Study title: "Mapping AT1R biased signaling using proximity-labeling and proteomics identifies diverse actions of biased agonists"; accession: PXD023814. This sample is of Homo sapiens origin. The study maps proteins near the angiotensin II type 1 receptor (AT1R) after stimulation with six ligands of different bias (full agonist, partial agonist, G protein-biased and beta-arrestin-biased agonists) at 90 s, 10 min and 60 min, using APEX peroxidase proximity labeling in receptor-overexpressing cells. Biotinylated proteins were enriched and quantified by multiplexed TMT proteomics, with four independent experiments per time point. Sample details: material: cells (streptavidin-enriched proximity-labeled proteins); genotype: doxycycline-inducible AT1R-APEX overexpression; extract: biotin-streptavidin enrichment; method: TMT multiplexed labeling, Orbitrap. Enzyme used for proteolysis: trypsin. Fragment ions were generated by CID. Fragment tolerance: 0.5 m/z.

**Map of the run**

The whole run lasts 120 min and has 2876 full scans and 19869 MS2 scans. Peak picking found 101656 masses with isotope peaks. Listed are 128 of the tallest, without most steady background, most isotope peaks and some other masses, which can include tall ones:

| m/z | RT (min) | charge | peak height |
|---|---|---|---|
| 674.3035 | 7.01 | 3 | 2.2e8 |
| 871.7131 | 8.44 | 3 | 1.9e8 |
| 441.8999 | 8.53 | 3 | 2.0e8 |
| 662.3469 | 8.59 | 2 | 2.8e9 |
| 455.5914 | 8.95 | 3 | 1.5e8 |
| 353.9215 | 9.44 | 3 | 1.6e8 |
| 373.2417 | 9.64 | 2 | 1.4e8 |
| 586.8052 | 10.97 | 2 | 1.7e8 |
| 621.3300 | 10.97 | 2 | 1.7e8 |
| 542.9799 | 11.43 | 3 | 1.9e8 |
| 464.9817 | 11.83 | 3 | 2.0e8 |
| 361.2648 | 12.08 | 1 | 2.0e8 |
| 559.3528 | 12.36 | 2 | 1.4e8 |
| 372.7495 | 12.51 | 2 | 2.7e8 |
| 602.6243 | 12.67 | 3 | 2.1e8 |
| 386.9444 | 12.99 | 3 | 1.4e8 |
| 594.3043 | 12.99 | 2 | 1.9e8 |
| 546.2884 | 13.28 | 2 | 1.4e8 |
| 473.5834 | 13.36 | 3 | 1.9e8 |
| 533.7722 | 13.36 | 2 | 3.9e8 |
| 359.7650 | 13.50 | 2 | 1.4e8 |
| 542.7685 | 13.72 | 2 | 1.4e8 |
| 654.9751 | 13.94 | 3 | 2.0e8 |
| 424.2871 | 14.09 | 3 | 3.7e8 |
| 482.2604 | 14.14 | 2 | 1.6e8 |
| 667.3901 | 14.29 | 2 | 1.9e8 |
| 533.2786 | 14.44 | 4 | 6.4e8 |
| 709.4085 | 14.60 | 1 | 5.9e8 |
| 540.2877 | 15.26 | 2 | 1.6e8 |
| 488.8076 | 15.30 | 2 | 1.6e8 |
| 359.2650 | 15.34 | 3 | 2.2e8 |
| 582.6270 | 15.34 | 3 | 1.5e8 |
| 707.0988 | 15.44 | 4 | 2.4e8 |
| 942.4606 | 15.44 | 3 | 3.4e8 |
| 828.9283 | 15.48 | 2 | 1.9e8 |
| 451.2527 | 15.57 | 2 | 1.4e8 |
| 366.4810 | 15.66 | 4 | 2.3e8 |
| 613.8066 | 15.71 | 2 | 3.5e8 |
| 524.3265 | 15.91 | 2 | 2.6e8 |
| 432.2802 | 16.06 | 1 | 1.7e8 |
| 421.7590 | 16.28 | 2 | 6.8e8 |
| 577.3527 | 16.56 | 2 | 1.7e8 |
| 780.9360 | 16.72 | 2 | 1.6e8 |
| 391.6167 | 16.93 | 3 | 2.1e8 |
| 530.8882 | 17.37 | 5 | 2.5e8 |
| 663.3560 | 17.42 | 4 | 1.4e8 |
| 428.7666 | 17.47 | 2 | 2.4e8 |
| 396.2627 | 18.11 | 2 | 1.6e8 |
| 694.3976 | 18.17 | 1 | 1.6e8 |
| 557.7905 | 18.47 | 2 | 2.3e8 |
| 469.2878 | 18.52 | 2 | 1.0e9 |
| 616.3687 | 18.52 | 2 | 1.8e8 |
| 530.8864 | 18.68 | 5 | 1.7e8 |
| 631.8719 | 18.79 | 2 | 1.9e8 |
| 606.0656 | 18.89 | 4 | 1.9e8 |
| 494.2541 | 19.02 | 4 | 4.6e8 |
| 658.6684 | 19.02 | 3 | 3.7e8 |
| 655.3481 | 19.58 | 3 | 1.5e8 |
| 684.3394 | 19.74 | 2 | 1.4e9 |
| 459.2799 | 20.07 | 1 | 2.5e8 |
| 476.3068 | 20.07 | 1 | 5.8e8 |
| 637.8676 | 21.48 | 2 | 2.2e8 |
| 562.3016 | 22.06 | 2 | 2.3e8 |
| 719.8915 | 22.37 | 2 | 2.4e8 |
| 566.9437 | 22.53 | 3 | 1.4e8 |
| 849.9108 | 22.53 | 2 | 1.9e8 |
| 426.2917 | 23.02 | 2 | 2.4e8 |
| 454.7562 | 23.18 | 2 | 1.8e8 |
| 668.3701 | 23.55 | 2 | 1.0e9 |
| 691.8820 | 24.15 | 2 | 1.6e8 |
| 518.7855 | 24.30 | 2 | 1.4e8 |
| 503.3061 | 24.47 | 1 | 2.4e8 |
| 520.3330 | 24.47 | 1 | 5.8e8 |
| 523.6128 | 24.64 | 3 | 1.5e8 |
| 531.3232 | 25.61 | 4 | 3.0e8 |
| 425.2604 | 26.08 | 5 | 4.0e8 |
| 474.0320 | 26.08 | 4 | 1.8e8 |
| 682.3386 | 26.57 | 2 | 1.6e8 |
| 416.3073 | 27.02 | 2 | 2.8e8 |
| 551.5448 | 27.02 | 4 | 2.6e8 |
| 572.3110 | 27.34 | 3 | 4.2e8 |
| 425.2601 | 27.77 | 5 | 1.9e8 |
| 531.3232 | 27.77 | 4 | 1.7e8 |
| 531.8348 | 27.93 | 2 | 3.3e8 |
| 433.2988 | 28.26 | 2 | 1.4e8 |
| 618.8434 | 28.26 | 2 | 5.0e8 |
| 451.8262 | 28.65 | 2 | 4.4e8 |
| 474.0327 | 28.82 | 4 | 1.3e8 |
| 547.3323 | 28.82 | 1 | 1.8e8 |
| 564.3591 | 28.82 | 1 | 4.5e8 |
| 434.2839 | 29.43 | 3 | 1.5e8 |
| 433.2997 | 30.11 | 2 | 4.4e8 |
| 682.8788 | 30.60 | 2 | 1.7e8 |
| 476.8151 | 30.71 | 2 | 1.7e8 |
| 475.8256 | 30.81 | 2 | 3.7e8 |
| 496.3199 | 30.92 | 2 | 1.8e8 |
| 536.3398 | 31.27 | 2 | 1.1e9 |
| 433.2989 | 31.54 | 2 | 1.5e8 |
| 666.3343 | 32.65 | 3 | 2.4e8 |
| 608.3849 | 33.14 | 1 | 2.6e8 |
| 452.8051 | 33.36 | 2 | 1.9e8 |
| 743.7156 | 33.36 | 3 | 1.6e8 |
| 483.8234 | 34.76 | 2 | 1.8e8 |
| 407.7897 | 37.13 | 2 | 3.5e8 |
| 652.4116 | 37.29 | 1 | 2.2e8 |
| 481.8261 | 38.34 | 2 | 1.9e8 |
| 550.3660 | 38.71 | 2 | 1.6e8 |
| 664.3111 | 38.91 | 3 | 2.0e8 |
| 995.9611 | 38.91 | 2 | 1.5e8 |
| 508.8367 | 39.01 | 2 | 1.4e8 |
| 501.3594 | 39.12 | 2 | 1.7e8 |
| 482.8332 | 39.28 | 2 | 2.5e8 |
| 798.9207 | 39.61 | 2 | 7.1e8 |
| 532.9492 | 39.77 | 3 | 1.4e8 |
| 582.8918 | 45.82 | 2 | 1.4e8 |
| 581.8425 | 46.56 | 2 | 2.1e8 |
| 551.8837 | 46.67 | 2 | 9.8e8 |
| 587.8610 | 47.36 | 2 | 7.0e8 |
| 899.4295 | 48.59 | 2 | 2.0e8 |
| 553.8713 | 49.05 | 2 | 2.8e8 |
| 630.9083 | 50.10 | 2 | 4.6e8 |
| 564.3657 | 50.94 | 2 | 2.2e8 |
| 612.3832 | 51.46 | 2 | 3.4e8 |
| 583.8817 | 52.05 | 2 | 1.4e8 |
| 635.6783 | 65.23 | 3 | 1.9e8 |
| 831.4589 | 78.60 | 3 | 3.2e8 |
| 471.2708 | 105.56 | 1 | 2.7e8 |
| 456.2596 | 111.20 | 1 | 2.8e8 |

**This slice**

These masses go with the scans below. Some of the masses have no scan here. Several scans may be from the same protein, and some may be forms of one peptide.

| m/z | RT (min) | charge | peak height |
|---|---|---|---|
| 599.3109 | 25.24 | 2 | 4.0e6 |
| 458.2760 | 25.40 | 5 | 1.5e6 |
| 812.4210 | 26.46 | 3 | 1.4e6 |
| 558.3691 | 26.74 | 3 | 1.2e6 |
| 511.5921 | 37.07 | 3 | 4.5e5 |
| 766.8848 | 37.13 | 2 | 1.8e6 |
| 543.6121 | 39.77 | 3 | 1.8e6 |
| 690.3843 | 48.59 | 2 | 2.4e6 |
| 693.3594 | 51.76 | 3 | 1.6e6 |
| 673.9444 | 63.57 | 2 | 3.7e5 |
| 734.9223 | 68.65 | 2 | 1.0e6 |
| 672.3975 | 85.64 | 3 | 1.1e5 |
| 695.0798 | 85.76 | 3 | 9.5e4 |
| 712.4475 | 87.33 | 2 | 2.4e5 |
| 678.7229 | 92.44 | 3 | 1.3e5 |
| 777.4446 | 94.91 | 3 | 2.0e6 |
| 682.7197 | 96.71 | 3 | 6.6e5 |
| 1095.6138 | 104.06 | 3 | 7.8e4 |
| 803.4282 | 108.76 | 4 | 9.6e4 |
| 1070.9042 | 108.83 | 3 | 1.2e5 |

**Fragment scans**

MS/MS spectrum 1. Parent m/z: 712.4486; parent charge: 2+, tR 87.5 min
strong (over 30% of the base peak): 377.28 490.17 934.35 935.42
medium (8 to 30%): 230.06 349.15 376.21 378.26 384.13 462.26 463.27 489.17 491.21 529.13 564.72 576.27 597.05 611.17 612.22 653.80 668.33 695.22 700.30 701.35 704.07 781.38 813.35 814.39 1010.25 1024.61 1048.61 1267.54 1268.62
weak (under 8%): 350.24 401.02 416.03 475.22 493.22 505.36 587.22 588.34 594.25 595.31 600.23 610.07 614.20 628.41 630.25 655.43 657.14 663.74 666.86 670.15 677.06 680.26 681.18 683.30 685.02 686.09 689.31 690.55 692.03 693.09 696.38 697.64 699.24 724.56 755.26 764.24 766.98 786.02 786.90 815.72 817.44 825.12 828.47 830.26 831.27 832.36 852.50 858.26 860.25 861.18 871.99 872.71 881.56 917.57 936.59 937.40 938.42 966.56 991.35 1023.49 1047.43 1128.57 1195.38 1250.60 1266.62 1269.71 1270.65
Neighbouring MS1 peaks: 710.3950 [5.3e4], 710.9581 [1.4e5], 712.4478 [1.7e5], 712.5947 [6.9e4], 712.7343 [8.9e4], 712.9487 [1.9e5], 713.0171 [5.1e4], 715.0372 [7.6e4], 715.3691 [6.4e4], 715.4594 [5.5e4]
Suggested sequence: [+229.1629]-FIPLIPIPER
Certainty: weak, 50%
Source protein: Contactin-1 (CNTN1, Q12860), if the peptide is right
Peak assignments: {"a1": 349.15, "b1": 377.28, "b1 isotope": 378.26, "y3-NH3": 384.13, "y3": 401.02, "a2": 462.26, "b2": 490.17, "b2 isotope": 491.21, "b3": 587.22, "y5-NH3": 594.25, "y5": 611.17, "b4": 700.30, "b5": 813.35, "y8": 934.35, "b7": 1023.49, "y9": 1047.43}

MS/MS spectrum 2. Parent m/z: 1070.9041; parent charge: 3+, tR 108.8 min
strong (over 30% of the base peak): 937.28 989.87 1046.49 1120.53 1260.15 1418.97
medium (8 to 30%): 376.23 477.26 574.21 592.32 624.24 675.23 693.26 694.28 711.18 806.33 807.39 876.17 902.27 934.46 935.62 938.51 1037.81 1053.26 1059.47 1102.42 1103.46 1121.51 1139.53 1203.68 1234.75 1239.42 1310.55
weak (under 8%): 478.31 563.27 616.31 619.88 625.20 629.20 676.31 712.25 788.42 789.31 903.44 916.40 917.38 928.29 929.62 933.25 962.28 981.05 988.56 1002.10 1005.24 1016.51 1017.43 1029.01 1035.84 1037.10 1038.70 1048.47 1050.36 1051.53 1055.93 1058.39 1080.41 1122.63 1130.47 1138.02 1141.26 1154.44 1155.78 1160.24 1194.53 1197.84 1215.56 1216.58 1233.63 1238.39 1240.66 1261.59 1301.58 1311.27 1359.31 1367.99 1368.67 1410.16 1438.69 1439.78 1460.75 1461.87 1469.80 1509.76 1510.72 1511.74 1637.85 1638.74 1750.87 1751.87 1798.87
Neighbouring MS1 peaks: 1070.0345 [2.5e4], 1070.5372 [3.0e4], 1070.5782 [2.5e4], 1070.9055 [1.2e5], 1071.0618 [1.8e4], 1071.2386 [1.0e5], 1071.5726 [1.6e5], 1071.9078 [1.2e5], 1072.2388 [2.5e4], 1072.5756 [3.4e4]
Suggested sequence: [+229.1629]-C[+57.0215]SFSPEPGFSLAQLNLIWQLTDTK[+229.1629]
Certainty: very strong, 99%
Source protein: CD276 antigen (CD276, Q5ZPR3)
Peak assignments: {"y1": 376.23, "y2": 477.26, "y2 isotope": 478.31, "y3-H2O": 574.21, "y3": 592.32, "b3": 624.24, "b3 isotope": 625.20, "y4-H2O": 675.23, "y4 or b4-H2O": 693.26, "b4": 711.18, "b4 isotope": 712.25, "y5-H2O": 788.42, "y5-H2O isotope": 789.31, "y5": 806.33, "y5 isotope": 807.39, "b14++": 876.17, "y6": 934.46, "y6 isotope": 935.62, "b6": 937.28, "b16++": 989.87, "b17++": 1046.49, "y7": 1120.53, "y7 isotope": 1121.51, "b18++": 1139.53, "y8": 1233.63, "b20++": 1260.15, "b21++": 1310.55, "b11": 1438.69, "b11 isotope": 1439.78, "y10": 1460.75, "y10 isotope": 1461.87, "b12": 1509.76, "b12 isotope": 1510.72, "b13": 1637.85, "b14": 1750.87, "b14 isotope": 1751.87}

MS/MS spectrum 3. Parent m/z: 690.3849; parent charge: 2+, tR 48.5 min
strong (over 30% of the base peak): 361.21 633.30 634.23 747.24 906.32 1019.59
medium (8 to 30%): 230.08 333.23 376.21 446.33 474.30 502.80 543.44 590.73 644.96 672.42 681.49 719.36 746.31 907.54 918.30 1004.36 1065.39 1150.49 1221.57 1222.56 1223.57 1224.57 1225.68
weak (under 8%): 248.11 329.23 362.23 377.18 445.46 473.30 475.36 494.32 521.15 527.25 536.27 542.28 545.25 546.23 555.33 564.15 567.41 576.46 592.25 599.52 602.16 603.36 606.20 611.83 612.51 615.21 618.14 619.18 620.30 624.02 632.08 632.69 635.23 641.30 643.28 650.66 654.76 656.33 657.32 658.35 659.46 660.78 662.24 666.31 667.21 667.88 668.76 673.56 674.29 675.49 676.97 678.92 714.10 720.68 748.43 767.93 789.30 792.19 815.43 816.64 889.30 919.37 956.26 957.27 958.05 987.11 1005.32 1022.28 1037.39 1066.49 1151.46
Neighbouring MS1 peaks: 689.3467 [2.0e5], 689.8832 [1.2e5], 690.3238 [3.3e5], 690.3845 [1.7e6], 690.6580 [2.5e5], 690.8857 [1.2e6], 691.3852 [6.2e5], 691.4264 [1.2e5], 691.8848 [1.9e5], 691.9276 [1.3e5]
Suggested sequence: [+229.1629]-MIC[+57.0215]LPC[+57.0215]K[+229.1629]
Certainty: very strong, 99%
Source protein: Volume-regulated anion channel subunit LRRC8A (LRRC8A, Q8IWT6)
Peak assignments: {"a1": 333.23, "b1": 361.21, "b1 isotope": 362.23, "y1": 376.21, "y1 isotope": 377.18, "a2": 446.33, "b2": 474.30, "b2 isotope": 475.36, "y2": 536.27, "a3": 606.20, "y3": 633.30, "parent-H2O++": 681.49, "a4": 719.36, "y4": 746.31, "b4": 747.24, "b4 isotope": 748.43, "y5-NH3": 889.30, "y5": 906.32, "b6": 1004.36, "b6 isotope": 1005.32, "y6": 1019.59}

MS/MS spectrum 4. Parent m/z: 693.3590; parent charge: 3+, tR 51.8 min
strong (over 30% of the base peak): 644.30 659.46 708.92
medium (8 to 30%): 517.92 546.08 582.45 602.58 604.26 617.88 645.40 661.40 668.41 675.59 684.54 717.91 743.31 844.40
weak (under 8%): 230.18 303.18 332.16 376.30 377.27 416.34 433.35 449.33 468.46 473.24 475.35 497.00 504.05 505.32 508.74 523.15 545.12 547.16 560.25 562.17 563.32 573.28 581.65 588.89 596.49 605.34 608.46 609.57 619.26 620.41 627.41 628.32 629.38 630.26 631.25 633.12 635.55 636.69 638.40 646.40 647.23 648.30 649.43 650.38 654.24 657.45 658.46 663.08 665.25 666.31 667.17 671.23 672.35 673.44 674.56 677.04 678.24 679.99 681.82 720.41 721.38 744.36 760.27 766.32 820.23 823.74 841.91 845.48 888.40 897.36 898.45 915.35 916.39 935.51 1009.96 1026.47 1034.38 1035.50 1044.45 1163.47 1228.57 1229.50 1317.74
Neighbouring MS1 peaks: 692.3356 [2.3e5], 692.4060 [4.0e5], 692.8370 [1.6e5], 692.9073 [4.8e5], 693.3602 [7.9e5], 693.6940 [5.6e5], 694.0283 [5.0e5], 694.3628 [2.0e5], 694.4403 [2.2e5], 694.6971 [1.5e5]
Suggested sequence: [+229.1629]-SSTVSEDVEATVPMLQR
Certainty: very strong, 99%
Source protein: Volume-regulated anion channel subunit LRRC8A (LRRC8A, Q8IWT6)
Peak assignments: {"b3": 505.32, "b8-H2O++": 508.74, "b8++": 517.92, "b9-H2O++": 573.28, "b9++": 582.45, "b4": 604.26, "b4 isotope": 605.34, "b10++": 617.88, "y5": 644.30, "y5 isotope": 645.40, "b11-H2O++": 659.46, "b11++": 668.41, "b12-H2O++": 708.92, "b12++": 717.91, "y6": 743.31, "y6 isotope": 744.36, "b13++": 766.32, "b6": 820.23, "y7": 844.40, "y7 isotope": 845.48, "y8": 915.35, "y8 isotope": 916.39, "b7": 935.51, "y9-H2O": 1026.47, "b8": 1034.38, "b8 isotope": 1035.50, "y9": 1044.45}

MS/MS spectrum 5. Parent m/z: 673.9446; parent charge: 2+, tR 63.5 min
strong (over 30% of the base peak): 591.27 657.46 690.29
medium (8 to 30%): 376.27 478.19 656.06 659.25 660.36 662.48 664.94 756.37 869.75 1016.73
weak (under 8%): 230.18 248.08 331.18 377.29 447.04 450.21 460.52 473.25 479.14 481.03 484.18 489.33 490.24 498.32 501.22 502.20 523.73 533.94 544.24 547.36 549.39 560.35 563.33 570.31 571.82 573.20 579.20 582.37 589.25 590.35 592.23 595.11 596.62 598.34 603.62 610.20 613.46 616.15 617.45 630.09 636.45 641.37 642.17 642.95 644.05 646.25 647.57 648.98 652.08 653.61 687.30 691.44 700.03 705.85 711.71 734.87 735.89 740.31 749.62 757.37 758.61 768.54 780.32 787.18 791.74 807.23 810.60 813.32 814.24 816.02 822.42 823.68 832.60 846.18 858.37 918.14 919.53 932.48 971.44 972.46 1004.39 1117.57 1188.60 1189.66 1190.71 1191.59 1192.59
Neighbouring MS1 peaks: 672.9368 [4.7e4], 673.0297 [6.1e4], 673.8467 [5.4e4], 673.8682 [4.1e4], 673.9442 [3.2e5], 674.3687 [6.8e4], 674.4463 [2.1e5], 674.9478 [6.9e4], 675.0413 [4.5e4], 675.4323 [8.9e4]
Suggested sequence: [+229.1629]-TFIVPAIK[+229.1629]
Certainty: very strong, 99%
Source protein: Calmodulin-regulated spectrin-associated protein 2 (CAMSAP2, Q08AD1)
Peak assignments: {"b1": 331.18, "y1": 376.27, "y1 isotope": 377.29, "a2": 450.21, "b2": 478.19, "b2 isotope": 479.14, "y2": 489.33, "y2 isotope": 490.24, "y3": 560.35, "a3": 563.33, "b3": 591.27, "b3 isotope": 592.23, "y4": 657.46, "a4": 662.48, "parent-H2O++": 664.94, "b4": 690.29, "b4 isotope": 691.44, "y5": 756.37, "y5 isotope": 757.37, "b6": 858.37, "y6": 869.75, "b7": 971.44, "b7 isotope": 972.46, "y7": 1016.73}

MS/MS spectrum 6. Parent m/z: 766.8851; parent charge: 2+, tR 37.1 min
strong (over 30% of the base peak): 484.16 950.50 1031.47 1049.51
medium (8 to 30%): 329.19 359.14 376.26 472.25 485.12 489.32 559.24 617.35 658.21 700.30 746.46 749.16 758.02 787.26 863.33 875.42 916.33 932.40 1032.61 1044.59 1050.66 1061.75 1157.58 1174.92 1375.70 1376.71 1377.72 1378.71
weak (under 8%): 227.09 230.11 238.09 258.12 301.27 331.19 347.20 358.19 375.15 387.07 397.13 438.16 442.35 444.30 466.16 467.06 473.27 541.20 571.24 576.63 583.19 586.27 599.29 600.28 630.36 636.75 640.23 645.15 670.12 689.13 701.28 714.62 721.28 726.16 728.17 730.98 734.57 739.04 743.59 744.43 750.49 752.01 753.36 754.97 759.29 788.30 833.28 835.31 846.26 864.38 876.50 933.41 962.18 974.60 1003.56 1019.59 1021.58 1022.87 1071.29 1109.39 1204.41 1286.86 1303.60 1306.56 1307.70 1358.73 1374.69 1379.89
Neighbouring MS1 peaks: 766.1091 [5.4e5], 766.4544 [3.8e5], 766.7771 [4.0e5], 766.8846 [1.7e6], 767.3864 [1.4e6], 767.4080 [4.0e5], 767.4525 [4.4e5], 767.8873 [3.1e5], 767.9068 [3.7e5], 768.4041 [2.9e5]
Suggested sequence: [+229.1629]-VLEEYSVPC[+57.0215]AH
Certainty: very strong, 99%
Source protein: tRNA (34-2'-O)-methyltransferase regulator WDR6 (WDR6, Q9NNW5)
Peak assignments: {"y2": 227.09, "a1": 301.27, "b1": 329.19, "y3": 387.07, "b2": 442.35, "y4-H2O": 466.16, "y4-H2O isotope": 467.06, "y4": 484.16, "y4 isotope": 485.12, "b3": 571.24, "y5": 583.19, "b4": 700.30, "b4 isotope": 701.28, "parent-H2O++": 758.02, "y7": 833.28, "b5": 863.33, "b5 isotope": 864.38, "b6-H2O": 932.40, "b6-H2O isotope": 933.41, "b6": 950.50, "b7-H2O": 1031.47, "b7-H2O isotope": 1032.61, "b7": 1049.51, "b7 isotope": 1050.66, "y10": 1204.41, "b9": 1306.56, "b9 isotope": 1307.70, "b10": 1377.72, "b10 isotope": 1378.71}

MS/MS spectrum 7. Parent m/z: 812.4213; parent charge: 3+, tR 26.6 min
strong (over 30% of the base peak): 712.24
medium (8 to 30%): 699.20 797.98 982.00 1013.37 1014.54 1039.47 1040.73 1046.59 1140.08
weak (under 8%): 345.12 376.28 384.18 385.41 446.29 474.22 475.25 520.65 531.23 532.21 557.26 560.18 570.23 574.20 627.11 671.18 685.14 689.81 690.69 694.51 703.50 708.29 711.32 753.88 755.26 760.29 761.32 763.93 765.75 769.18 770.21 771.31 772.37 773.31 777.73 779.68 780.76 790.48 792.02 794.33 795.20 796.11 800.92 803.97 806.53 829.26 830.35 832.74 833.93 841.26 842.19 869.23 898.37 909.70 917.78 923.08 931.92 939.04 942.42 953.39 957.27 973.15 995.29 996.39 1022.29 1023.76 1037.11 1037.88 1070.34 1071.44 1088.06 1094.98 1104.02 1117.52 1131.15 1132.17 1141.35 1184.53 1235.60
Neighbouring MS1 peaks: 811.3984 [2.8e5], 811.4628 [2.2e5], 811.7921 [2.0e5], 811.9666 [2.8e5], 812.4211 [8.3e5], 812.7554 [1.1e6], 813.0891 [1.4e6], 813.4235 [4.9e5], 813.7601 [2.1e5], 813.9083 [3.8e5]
Suggested sequence: [+229.1629]-DEGPAAAGDGLGRPLGPTPSQSR
Certainty: very strong, 99%
Source protein: Solute carrier family 12 member 2 (SLC12A2, P55011)
Peak assignments: {"b1": 345.12, "a2": 446.29, "b2": 474.22, "b2 isotope": 475.25, "b3": 531.23, "b3 isotope": 532.21, "y5": 574.20, "b5": 699.20, "y14++": 712.24, "b6": 770.21, "b6 isotope": 771.31, "y16++": 797.98, "b15++": 803.97, "y8": 829.26, "y8 isotope": 830.35, "b7": 841.26, "b7 isotope": 842.19, "y21++": 982.00, "b9": 1013.37, "y10": 1039.47, "b22++": 1131.15}

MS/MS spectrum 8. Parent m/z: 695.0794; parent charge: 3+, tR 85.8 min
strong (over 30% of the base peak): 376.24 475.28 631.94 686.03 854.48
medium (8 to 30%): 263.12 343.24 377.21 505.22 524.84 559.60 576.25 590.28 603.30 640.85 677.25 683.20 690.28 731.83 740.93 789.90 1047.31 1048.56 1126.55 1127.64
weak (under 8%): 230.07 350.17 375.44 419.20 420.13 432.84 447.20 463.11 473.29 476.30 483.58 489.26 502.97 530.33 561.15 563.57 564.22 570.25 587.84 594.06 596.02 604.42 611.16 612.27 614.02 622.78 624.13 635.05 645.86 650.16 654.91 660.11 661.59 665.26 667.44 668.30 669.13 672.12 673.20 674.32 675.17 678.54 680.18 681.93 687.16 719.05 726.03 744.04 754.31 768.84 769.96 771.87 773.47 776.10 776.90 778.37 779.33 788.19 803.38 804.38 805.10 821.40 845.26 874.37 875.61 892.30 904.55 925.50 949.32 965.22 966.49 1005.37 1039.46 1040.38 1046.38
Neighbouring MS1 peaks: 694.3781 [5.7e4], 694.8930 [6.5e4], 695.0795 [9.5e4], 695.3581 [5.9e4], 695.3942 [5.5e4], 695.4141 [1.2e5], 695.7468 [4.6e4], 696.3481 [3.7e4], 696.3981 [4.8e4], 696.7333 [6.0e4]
Suggested sequence: [+229.1629]-YITTIAGVMTLSQVK[+229.1629]
Certainty: very strong, 99%
Source protein: Tumor necrosis factor receptor superfamily member 6 (FAS, P25445)
Peak assignments: {"y1": 376.24, "y1 isotope": 377.21, "y2": 475.28, "y2 isotope": 476.30, "b8++": 524.84, "b9++": 590.28, "y3": 603.30, "y3 isotope": 604.42, "y10++": 631.94, "b10++": 640.85, "y4": 690.28, "b12-H2O++": 731.83, "b12++": 740.93, "y13++": 789.90, "b5": 821.40, "b14++": 854.48, "y6": 904.55, "b8": 1048.56}

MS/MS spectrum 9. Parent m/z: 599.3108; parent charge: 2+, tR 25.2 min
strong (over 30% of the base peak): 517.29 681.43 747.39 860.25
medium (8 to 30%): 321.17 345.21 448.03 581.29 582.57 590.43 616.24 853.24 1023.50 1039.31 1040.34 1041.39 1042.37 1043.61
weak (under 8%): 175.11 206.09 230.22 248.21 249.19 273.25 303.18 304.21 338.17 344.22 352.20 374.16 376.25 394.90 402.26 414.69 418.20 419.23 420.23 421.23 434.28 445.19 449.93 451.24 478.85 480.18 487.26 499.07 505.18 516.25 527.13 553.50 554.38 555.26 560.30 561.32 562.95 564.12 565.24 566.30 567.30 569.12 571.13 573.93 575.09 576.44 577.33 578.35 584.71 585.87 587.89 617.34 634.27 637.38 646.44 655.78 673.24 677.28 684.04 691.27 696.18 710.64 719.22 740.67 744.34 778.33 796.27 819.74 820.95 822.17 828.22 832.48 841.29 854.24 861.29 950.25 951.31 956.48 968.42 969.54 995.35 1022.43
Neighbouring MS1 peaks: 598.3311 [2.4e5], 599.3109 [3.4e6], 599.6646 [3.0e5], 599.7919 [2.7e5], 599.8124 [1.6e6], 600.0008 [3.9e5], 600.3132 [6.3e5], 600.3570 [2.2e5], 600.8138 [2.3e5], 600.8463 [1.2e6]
Suggested sequence: [+229.1629]-DGDVMLYR
Certainty: very strong, 99%
Source protein: tRNA (34-2'-O)-methyltransferase regulator WDR6 (WDR6, Q9NNW5)
Peak assignments: {"y1": 175.11, "y2-NH3": 321.17, "y2": 338.17, "b1": 345.21, "a2": 374.16, "b2": 402.26, "y3-NH3": 434.28, "y3": 451.24, "b3": 517.29, "parent-H2O++": 590.43, "b4": 616.24, "b4 isotope": 617.34, "y5": 681.43, "b5": 747.39, "a6": 832.48, "y7": 853.24, "y7 isotope": 854.24, "b7": 1023.50}

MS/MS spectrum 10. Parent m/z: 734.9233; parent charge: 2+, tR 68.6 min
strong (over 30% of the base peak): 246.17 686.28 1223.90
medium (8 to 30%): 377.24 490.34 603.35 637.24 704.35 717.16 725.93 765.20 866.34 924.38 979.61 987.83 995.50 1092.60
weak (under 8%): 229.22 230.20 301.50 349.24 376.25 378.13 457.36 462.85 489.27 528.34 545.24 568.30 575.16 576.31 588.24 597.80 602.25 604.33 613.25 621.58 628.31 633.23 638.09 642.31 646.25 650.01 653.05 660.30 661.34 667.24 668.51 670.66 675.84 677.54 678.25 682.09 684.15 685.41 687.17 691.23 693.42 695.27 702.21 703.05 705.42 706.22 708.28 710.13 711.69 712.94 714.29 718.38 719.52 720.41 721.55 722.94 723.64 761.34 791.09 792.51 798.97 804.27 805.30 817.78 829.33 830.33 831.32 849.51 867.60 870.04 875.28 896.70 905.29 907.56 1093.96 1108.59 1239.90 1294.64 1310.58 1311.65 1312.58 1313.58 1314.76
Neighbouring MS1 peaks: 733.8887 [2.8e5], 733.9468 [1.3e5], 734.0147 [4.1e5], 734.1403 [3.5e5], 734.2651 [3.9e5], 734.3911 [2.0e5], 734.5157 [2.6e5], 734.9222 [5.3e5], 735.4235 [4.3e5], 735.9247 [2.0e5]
Suggested sequence: [+229.1629]-FLLTGYALDAR
Certainty: very strong, 99%
Source protein: Desmoglein-2 (DSG2, Q14126)
Peak assignments: {"y2": 246.17, "a1": 349.24, "b1": 377.24, "b1 isotope": 378.13, "b2": 490.34, "y5": 545.24, "b3": 603.35, "b3 isotope": 604.33, "b4-H2O": 686.28, "b4-H2O isotope": 687.17, "y6-NH3": 691.23, "b4": 704.35, "b4 isotope": 705.42, "y6": 708.28, "parent-H2O++": 725.93, "b5": 761.34, "y7": 765.20, "y8": 866.34, "b6": 924.38, "y9": 979.61, "b7": 995.50, "y10": 1092.60, "b8": 1108.59, "b9": 1223.90, "b10": 1294.64}

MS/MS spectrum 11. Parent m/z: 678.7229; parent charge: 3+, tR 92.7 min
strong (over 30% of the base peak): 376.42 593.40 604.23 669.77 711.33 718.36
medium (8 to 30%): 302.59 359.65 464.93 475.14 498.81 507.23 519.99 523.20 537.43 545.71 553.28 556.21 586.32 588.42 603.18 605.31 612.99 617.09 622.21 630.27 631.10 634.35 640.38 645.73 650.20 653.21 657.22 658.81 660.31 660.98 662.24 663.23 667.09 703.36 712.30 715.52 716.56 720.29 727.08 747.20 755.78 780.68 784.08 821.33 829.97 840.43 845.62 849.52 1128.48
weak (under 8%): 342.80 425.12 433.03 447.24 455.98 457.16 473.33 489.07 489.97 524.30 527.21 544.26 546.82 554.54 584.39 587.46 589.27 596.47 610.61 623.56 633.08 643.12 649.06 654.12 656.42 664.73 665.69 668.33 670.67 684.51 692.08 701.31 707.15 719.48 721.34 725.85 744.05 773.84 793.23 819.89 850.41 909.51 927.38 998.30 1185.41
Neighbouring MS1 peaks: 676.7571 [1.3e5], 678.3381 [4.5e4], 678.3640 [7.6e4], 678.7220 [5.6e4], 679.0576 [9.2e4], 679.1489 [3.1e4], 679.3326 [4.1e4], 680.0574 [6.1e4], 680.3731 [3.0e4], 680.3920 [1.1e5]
Suggested sequence: [+229.1629]-ILALAPTFEMNPMK[+229.1629]
Certainty: very strong, 99%
Source protein: Contactin-1 (CNTN1, Q12860)
Peak assignments: {"y1": 376.42, "y2": 507.23, "b8-H2O++": 519.99, "b3": 527.21, "y3-H2O": 586.32, "b9++": 593.40, "y3": 604.23, "y3 isotope": 605.31, "b4": 640.38, "b10++": 658.81, "y9++": 662.24, "y4-NH3": 701.31, "b5": 711.33, "b5 isotope": 712.30, "y4": 718.36, "y4 isotope": 719.48, "b13++": 829.97, "y5": 849.52, "y5 isotope": 850.41, "b7": 909.51}

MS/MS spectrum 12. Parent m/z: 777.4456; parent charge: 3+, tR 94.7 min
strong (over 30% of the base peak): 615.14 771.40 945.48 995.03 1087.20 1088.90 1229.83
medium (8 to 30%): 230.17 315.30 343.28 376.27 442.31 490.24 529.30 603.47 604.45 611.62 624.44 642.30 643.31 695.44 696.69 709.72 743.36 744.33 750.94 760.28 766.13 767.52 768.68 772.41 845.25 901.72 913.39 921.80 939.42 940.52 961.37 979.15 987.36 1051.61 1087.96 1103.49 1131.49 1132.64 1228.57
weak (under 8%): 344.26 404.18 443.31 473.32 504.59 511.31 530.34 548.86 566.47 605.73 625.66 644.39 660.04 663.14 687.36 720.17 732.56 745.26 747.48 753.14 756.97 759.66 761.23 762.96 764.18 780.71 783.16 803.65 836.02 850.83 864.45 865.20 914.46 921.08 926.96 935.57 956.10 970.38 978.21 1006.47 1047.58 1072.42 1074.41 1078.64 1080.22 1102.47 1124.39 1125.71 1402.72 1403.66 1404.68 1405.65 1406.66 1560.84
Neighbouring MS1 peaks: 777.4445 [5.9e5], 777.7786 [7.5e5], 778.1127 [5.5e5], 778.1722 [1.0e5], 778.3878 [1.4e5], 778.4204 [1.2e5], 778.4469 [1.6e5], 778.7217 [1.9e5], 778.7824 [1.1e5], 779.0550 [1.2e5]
Suggested sequence: unknown

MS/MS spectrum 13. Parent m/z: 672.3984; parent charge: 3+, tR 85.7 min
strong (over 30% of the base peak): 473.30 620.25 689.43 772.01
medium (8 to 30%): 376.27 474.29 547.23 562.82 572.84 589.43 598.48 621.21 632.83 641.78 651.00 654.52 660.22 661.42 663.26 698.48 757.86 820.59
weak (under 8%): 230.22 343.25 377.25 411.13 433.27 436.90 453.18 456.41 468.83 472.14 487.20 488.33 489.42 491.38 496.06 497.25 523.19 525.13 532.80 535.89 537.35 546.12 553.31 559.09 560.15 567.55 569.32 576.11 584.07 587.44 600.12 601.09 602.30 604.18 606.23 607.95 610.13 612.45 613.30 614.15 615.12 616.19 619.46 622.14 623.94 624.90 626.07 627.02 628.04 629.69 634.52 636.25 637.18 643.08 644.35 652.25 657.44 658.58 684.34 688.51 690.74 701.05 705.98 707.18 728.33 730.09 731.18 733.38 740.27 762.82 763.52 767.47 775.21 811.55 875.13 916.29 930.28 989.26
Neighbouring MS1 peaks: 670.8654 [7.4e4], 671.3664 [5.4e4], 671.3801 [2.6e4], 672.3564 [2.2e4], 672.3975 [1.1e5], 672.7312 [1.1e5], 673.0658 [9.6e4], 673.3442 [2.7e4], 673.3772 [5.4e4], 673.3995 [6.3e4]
Suggested sequence: [+229.1629]-IHLAVTEMASLFPK[+229.1629]
Certainty: strong, 90%
Source protein: ARF GTPase-activating protein GIT1 (GIT1, Q9Y2X7)
Peak assignments: {"b1": 343.25, "y1": 376.27, "y1 isotope": 377.25, "y2": 473.30, "y2 isotope": 474.29, "b8++": 562.82, "b9-H2O++": 589.43, "b9++": 598.48, "y3": 620.25, "y3 isotope": 621.21, "b10-H2O++": 632.83, "b10++": 641.78, "b11-H2O++": 689.43, "b11++": 698.48, "y4": 733.38, "b5": 763.52, "b12++": 772.01, "y5 or b13++": 820.59}

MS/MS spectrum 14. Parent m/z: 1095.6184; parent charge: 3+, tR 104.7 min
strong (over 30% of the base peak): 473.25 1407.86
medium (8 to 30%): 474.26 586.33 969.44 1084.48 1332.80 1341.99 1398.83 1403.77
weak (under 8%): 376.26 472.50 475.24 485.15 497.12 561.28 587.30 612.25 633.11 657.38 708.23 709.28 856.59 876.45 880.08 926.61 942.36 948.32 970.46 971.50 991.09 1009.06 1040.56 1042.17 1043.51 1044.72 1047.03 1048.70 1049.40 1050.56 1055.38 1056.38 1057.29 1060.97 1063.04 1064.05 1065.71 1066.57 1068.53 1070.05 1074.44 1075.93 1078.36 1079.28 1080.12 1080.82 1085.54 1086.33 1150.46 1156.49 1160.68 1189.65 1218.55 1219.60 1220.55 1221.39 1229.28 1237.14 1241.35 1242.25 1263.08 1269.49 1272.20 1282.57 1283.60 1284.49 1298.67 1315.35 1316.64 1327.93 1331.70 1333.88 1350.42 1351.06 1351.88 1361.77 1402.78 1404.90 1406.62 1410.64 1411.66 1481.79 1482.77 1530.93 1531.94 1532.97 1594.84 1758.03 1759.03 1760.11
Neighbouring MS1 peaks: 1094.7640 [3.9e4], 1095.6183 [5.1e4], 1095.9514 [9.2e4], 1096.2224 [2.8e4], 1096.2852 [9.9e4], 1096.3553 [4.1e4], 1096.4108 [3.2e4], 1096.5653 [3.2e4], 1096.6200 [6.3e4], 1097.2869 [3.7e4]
Suggested sequence: [+229.1629]-AIFFPAATGILAGANISGDLADPQSAIPK[+229.1629]
Certainty: very strong, 99%
Source protein: Solute carrier family 12 member 2 (SLC12A2, P55011)
Peak assignments: {"y1": 376.26, "y2": 473.25, "y2 isotope": 474.26, "b3": 561.28, "y3": 586.33, "y3 isotope": 587.30, "y4": 657.38, "b4": 708.23, "b6": 876.45, "y7": 969.44, "y7 isotope": 970.46, "y8": 1084.48, "y8 isotope": 1085.54, "b10": 1218.55, "b11": 1331.70, "b12": 1402.78, "b27++": 1406.62, "b16": 1758.03}

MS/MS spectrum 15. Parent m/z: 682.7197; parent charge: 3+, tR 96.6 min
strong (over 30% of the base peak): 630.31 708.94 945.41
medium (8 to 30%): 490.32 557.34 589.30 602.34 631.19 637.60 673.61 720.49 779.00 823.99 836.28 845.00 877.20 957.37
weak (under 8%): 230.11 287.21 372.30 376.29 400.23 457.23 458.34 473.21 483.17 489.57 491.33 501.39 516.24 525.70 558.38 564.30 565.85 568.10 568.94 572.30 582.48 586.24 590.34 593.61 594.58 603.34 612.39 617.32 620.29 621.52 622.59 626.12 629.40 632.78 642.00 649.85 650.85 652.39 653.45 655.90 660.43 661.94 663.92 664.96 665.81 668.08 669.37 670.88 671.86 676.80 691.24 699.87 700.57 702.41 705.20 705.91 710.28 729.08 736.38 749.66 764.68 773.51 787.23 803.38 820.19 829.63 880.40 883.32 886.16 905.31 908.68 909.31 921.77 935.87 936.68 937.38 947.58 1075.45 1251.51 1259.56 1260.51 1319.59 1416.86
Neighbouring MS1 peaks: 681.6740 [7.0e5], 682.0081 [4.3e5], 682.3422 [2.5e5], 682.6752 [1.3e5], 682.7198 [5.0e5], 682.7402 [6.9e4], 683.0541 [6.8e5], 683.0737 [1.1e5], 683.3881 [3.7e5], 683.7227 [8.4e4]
Suggested sequence: no confident match

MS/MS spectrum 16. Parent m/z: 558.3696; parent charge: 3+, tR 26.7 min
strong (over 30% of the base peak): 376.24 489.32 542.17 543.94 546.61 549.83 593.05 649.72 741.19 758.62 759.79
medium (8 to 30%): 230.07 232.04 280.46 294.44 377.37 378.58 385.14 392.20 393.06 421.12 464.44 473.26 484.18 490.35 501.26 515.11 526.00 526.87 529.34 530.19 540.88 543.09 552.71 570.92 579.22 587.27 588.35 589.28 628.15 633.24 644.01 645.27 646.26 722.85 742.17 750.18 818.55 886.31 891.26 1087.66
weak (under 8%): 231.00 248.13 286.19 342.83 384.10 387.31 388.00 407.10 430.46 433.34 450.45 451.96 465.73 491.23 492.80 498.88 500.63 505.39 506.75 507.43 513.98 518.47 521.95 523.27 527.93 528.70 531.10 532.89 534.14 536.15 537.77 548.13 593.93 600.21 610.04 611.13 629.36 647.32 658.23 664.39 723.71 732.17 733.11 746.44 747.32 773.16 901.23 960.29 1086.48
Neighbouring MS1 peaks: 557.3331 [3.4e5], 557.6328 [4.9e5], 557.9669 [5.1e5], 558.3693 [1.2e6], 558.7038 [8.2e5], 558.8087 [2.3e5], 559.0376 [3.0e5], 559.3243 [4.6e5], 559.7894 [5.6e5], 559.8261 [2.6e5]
Suggested sequence: [+229.1629]-K[+229.1629]PVGSTGVIK[+229.1629]
Certainty: very strong, 99%
Source protein: PDZ and LIM domain protein 5 (PDLIM5, Q96HC4)
Peak assignments: {"y1": 376.24, "y1 isotope": 377.37, "b3++": 392.20, "b5++": 464.44, "y2": 489.32, "y2 isotope": 490.35, "b6++": 515.11, "y9++": 543.94, "b1": 587.27, "y3": 588.35, "y3 isotope": 589.28, "b8++": 593.05, "y4": 645.27, "b9++": 649.72, "y5": 746.44}

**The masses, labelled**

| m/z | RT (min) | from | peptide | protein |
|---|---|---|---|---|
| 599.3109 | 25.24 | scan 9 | [+229.1629]-DGDVMLYR | WDR6 |
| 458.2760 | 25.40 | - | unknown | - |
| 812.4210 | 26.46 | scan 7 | [+229.1629]-DEGPAAAGDGLGRPLGPTPSQSR | SLC12A2 |
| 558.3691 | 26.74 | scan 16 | [+229.1629]-K[+229.1629]PVGSTGVIK[+229.1629] | PDLIM5 |
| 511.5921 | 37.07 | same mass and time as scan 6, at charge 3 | [+229.1629]-VLEEYSVPC[+57.0215]AH | WDR6 |
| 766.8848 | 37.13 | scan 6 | [+229.1629]-VLEEYSVPC[+57.0215]AH | WDR6 |
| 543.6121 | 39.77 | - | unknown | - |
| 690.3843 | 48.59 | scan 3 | [+229.1629]-MIC[+57.0215]LPC[+57.0215]K[+229.1629] | LRRC8A |
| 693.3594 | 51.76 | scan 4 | [+229.1629]-SSTVSEDVEATVPMLQR | LRRC8A |
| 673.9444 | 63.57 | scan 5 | [+229.1629]-TFIVPAIK[+229.1629] | CAMSAP2 |
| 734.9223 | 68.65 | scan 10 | [+229.1629]-FLLTGYALDAR | DSG2 |
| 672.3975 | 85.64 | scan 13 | [+229.1629]-IHLAVTEMASLFPK[+229.1629] | GIT1 |
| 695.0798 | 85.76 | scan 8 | [+229.1629]-YITTIAGVMTLSQVK[+229.1629] | FAS |
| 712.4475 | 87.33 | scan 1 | [+229.1629]-FIPLIPIPER (uncertain) | CNTN1, if the peptide is right |
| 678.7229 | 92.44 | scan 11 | [+229.1629]-ILALAPTFEMNPMK[+229.1629] | CNTN1 |
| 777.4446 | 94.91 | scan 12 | unknown | - |
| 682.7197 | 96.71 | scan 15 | unknown | - |
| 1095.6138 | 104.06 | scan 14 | [+229.1629]-AIFFPAATGILAGANISGDLADPQSAIPK[+229.1629] | SLC12A2 |
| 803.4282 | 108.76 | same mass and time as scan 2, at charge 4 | [+229.1629]-C[+57.0215]SFSPEPGFSLAQLNLIWQLTDTK[+229.1629] | CD276 |
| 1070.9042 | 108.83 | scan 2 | [+229.1629]-C[+57.0215]SFSPEPGFSLAQLNLIWQLTDTK[+229.1629] | CD276 |

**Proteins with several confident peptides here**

- Scans 3 and 4: 2 peptides of Volume-regulated anion channel subunit LRRC8A (LRRC8A, Q8IWT6). These scans cover residues 52-58 and 198-214 of its 810 residues.
- Scans 6 and 9: 2 peptides of tRNA (34-2'-O)-methyltransferase regulator WDR6 (WDR6, Q9NNW5). These scans cover residues 676-683 and 1034-1044 of its 1121 residues.
- Scans 7 and 14: 2 peptides of Solute carrier family 12 member 2 (SLC12A2, P55011). These scans cover residues 58-80 and 492-520 of its 1212 residues.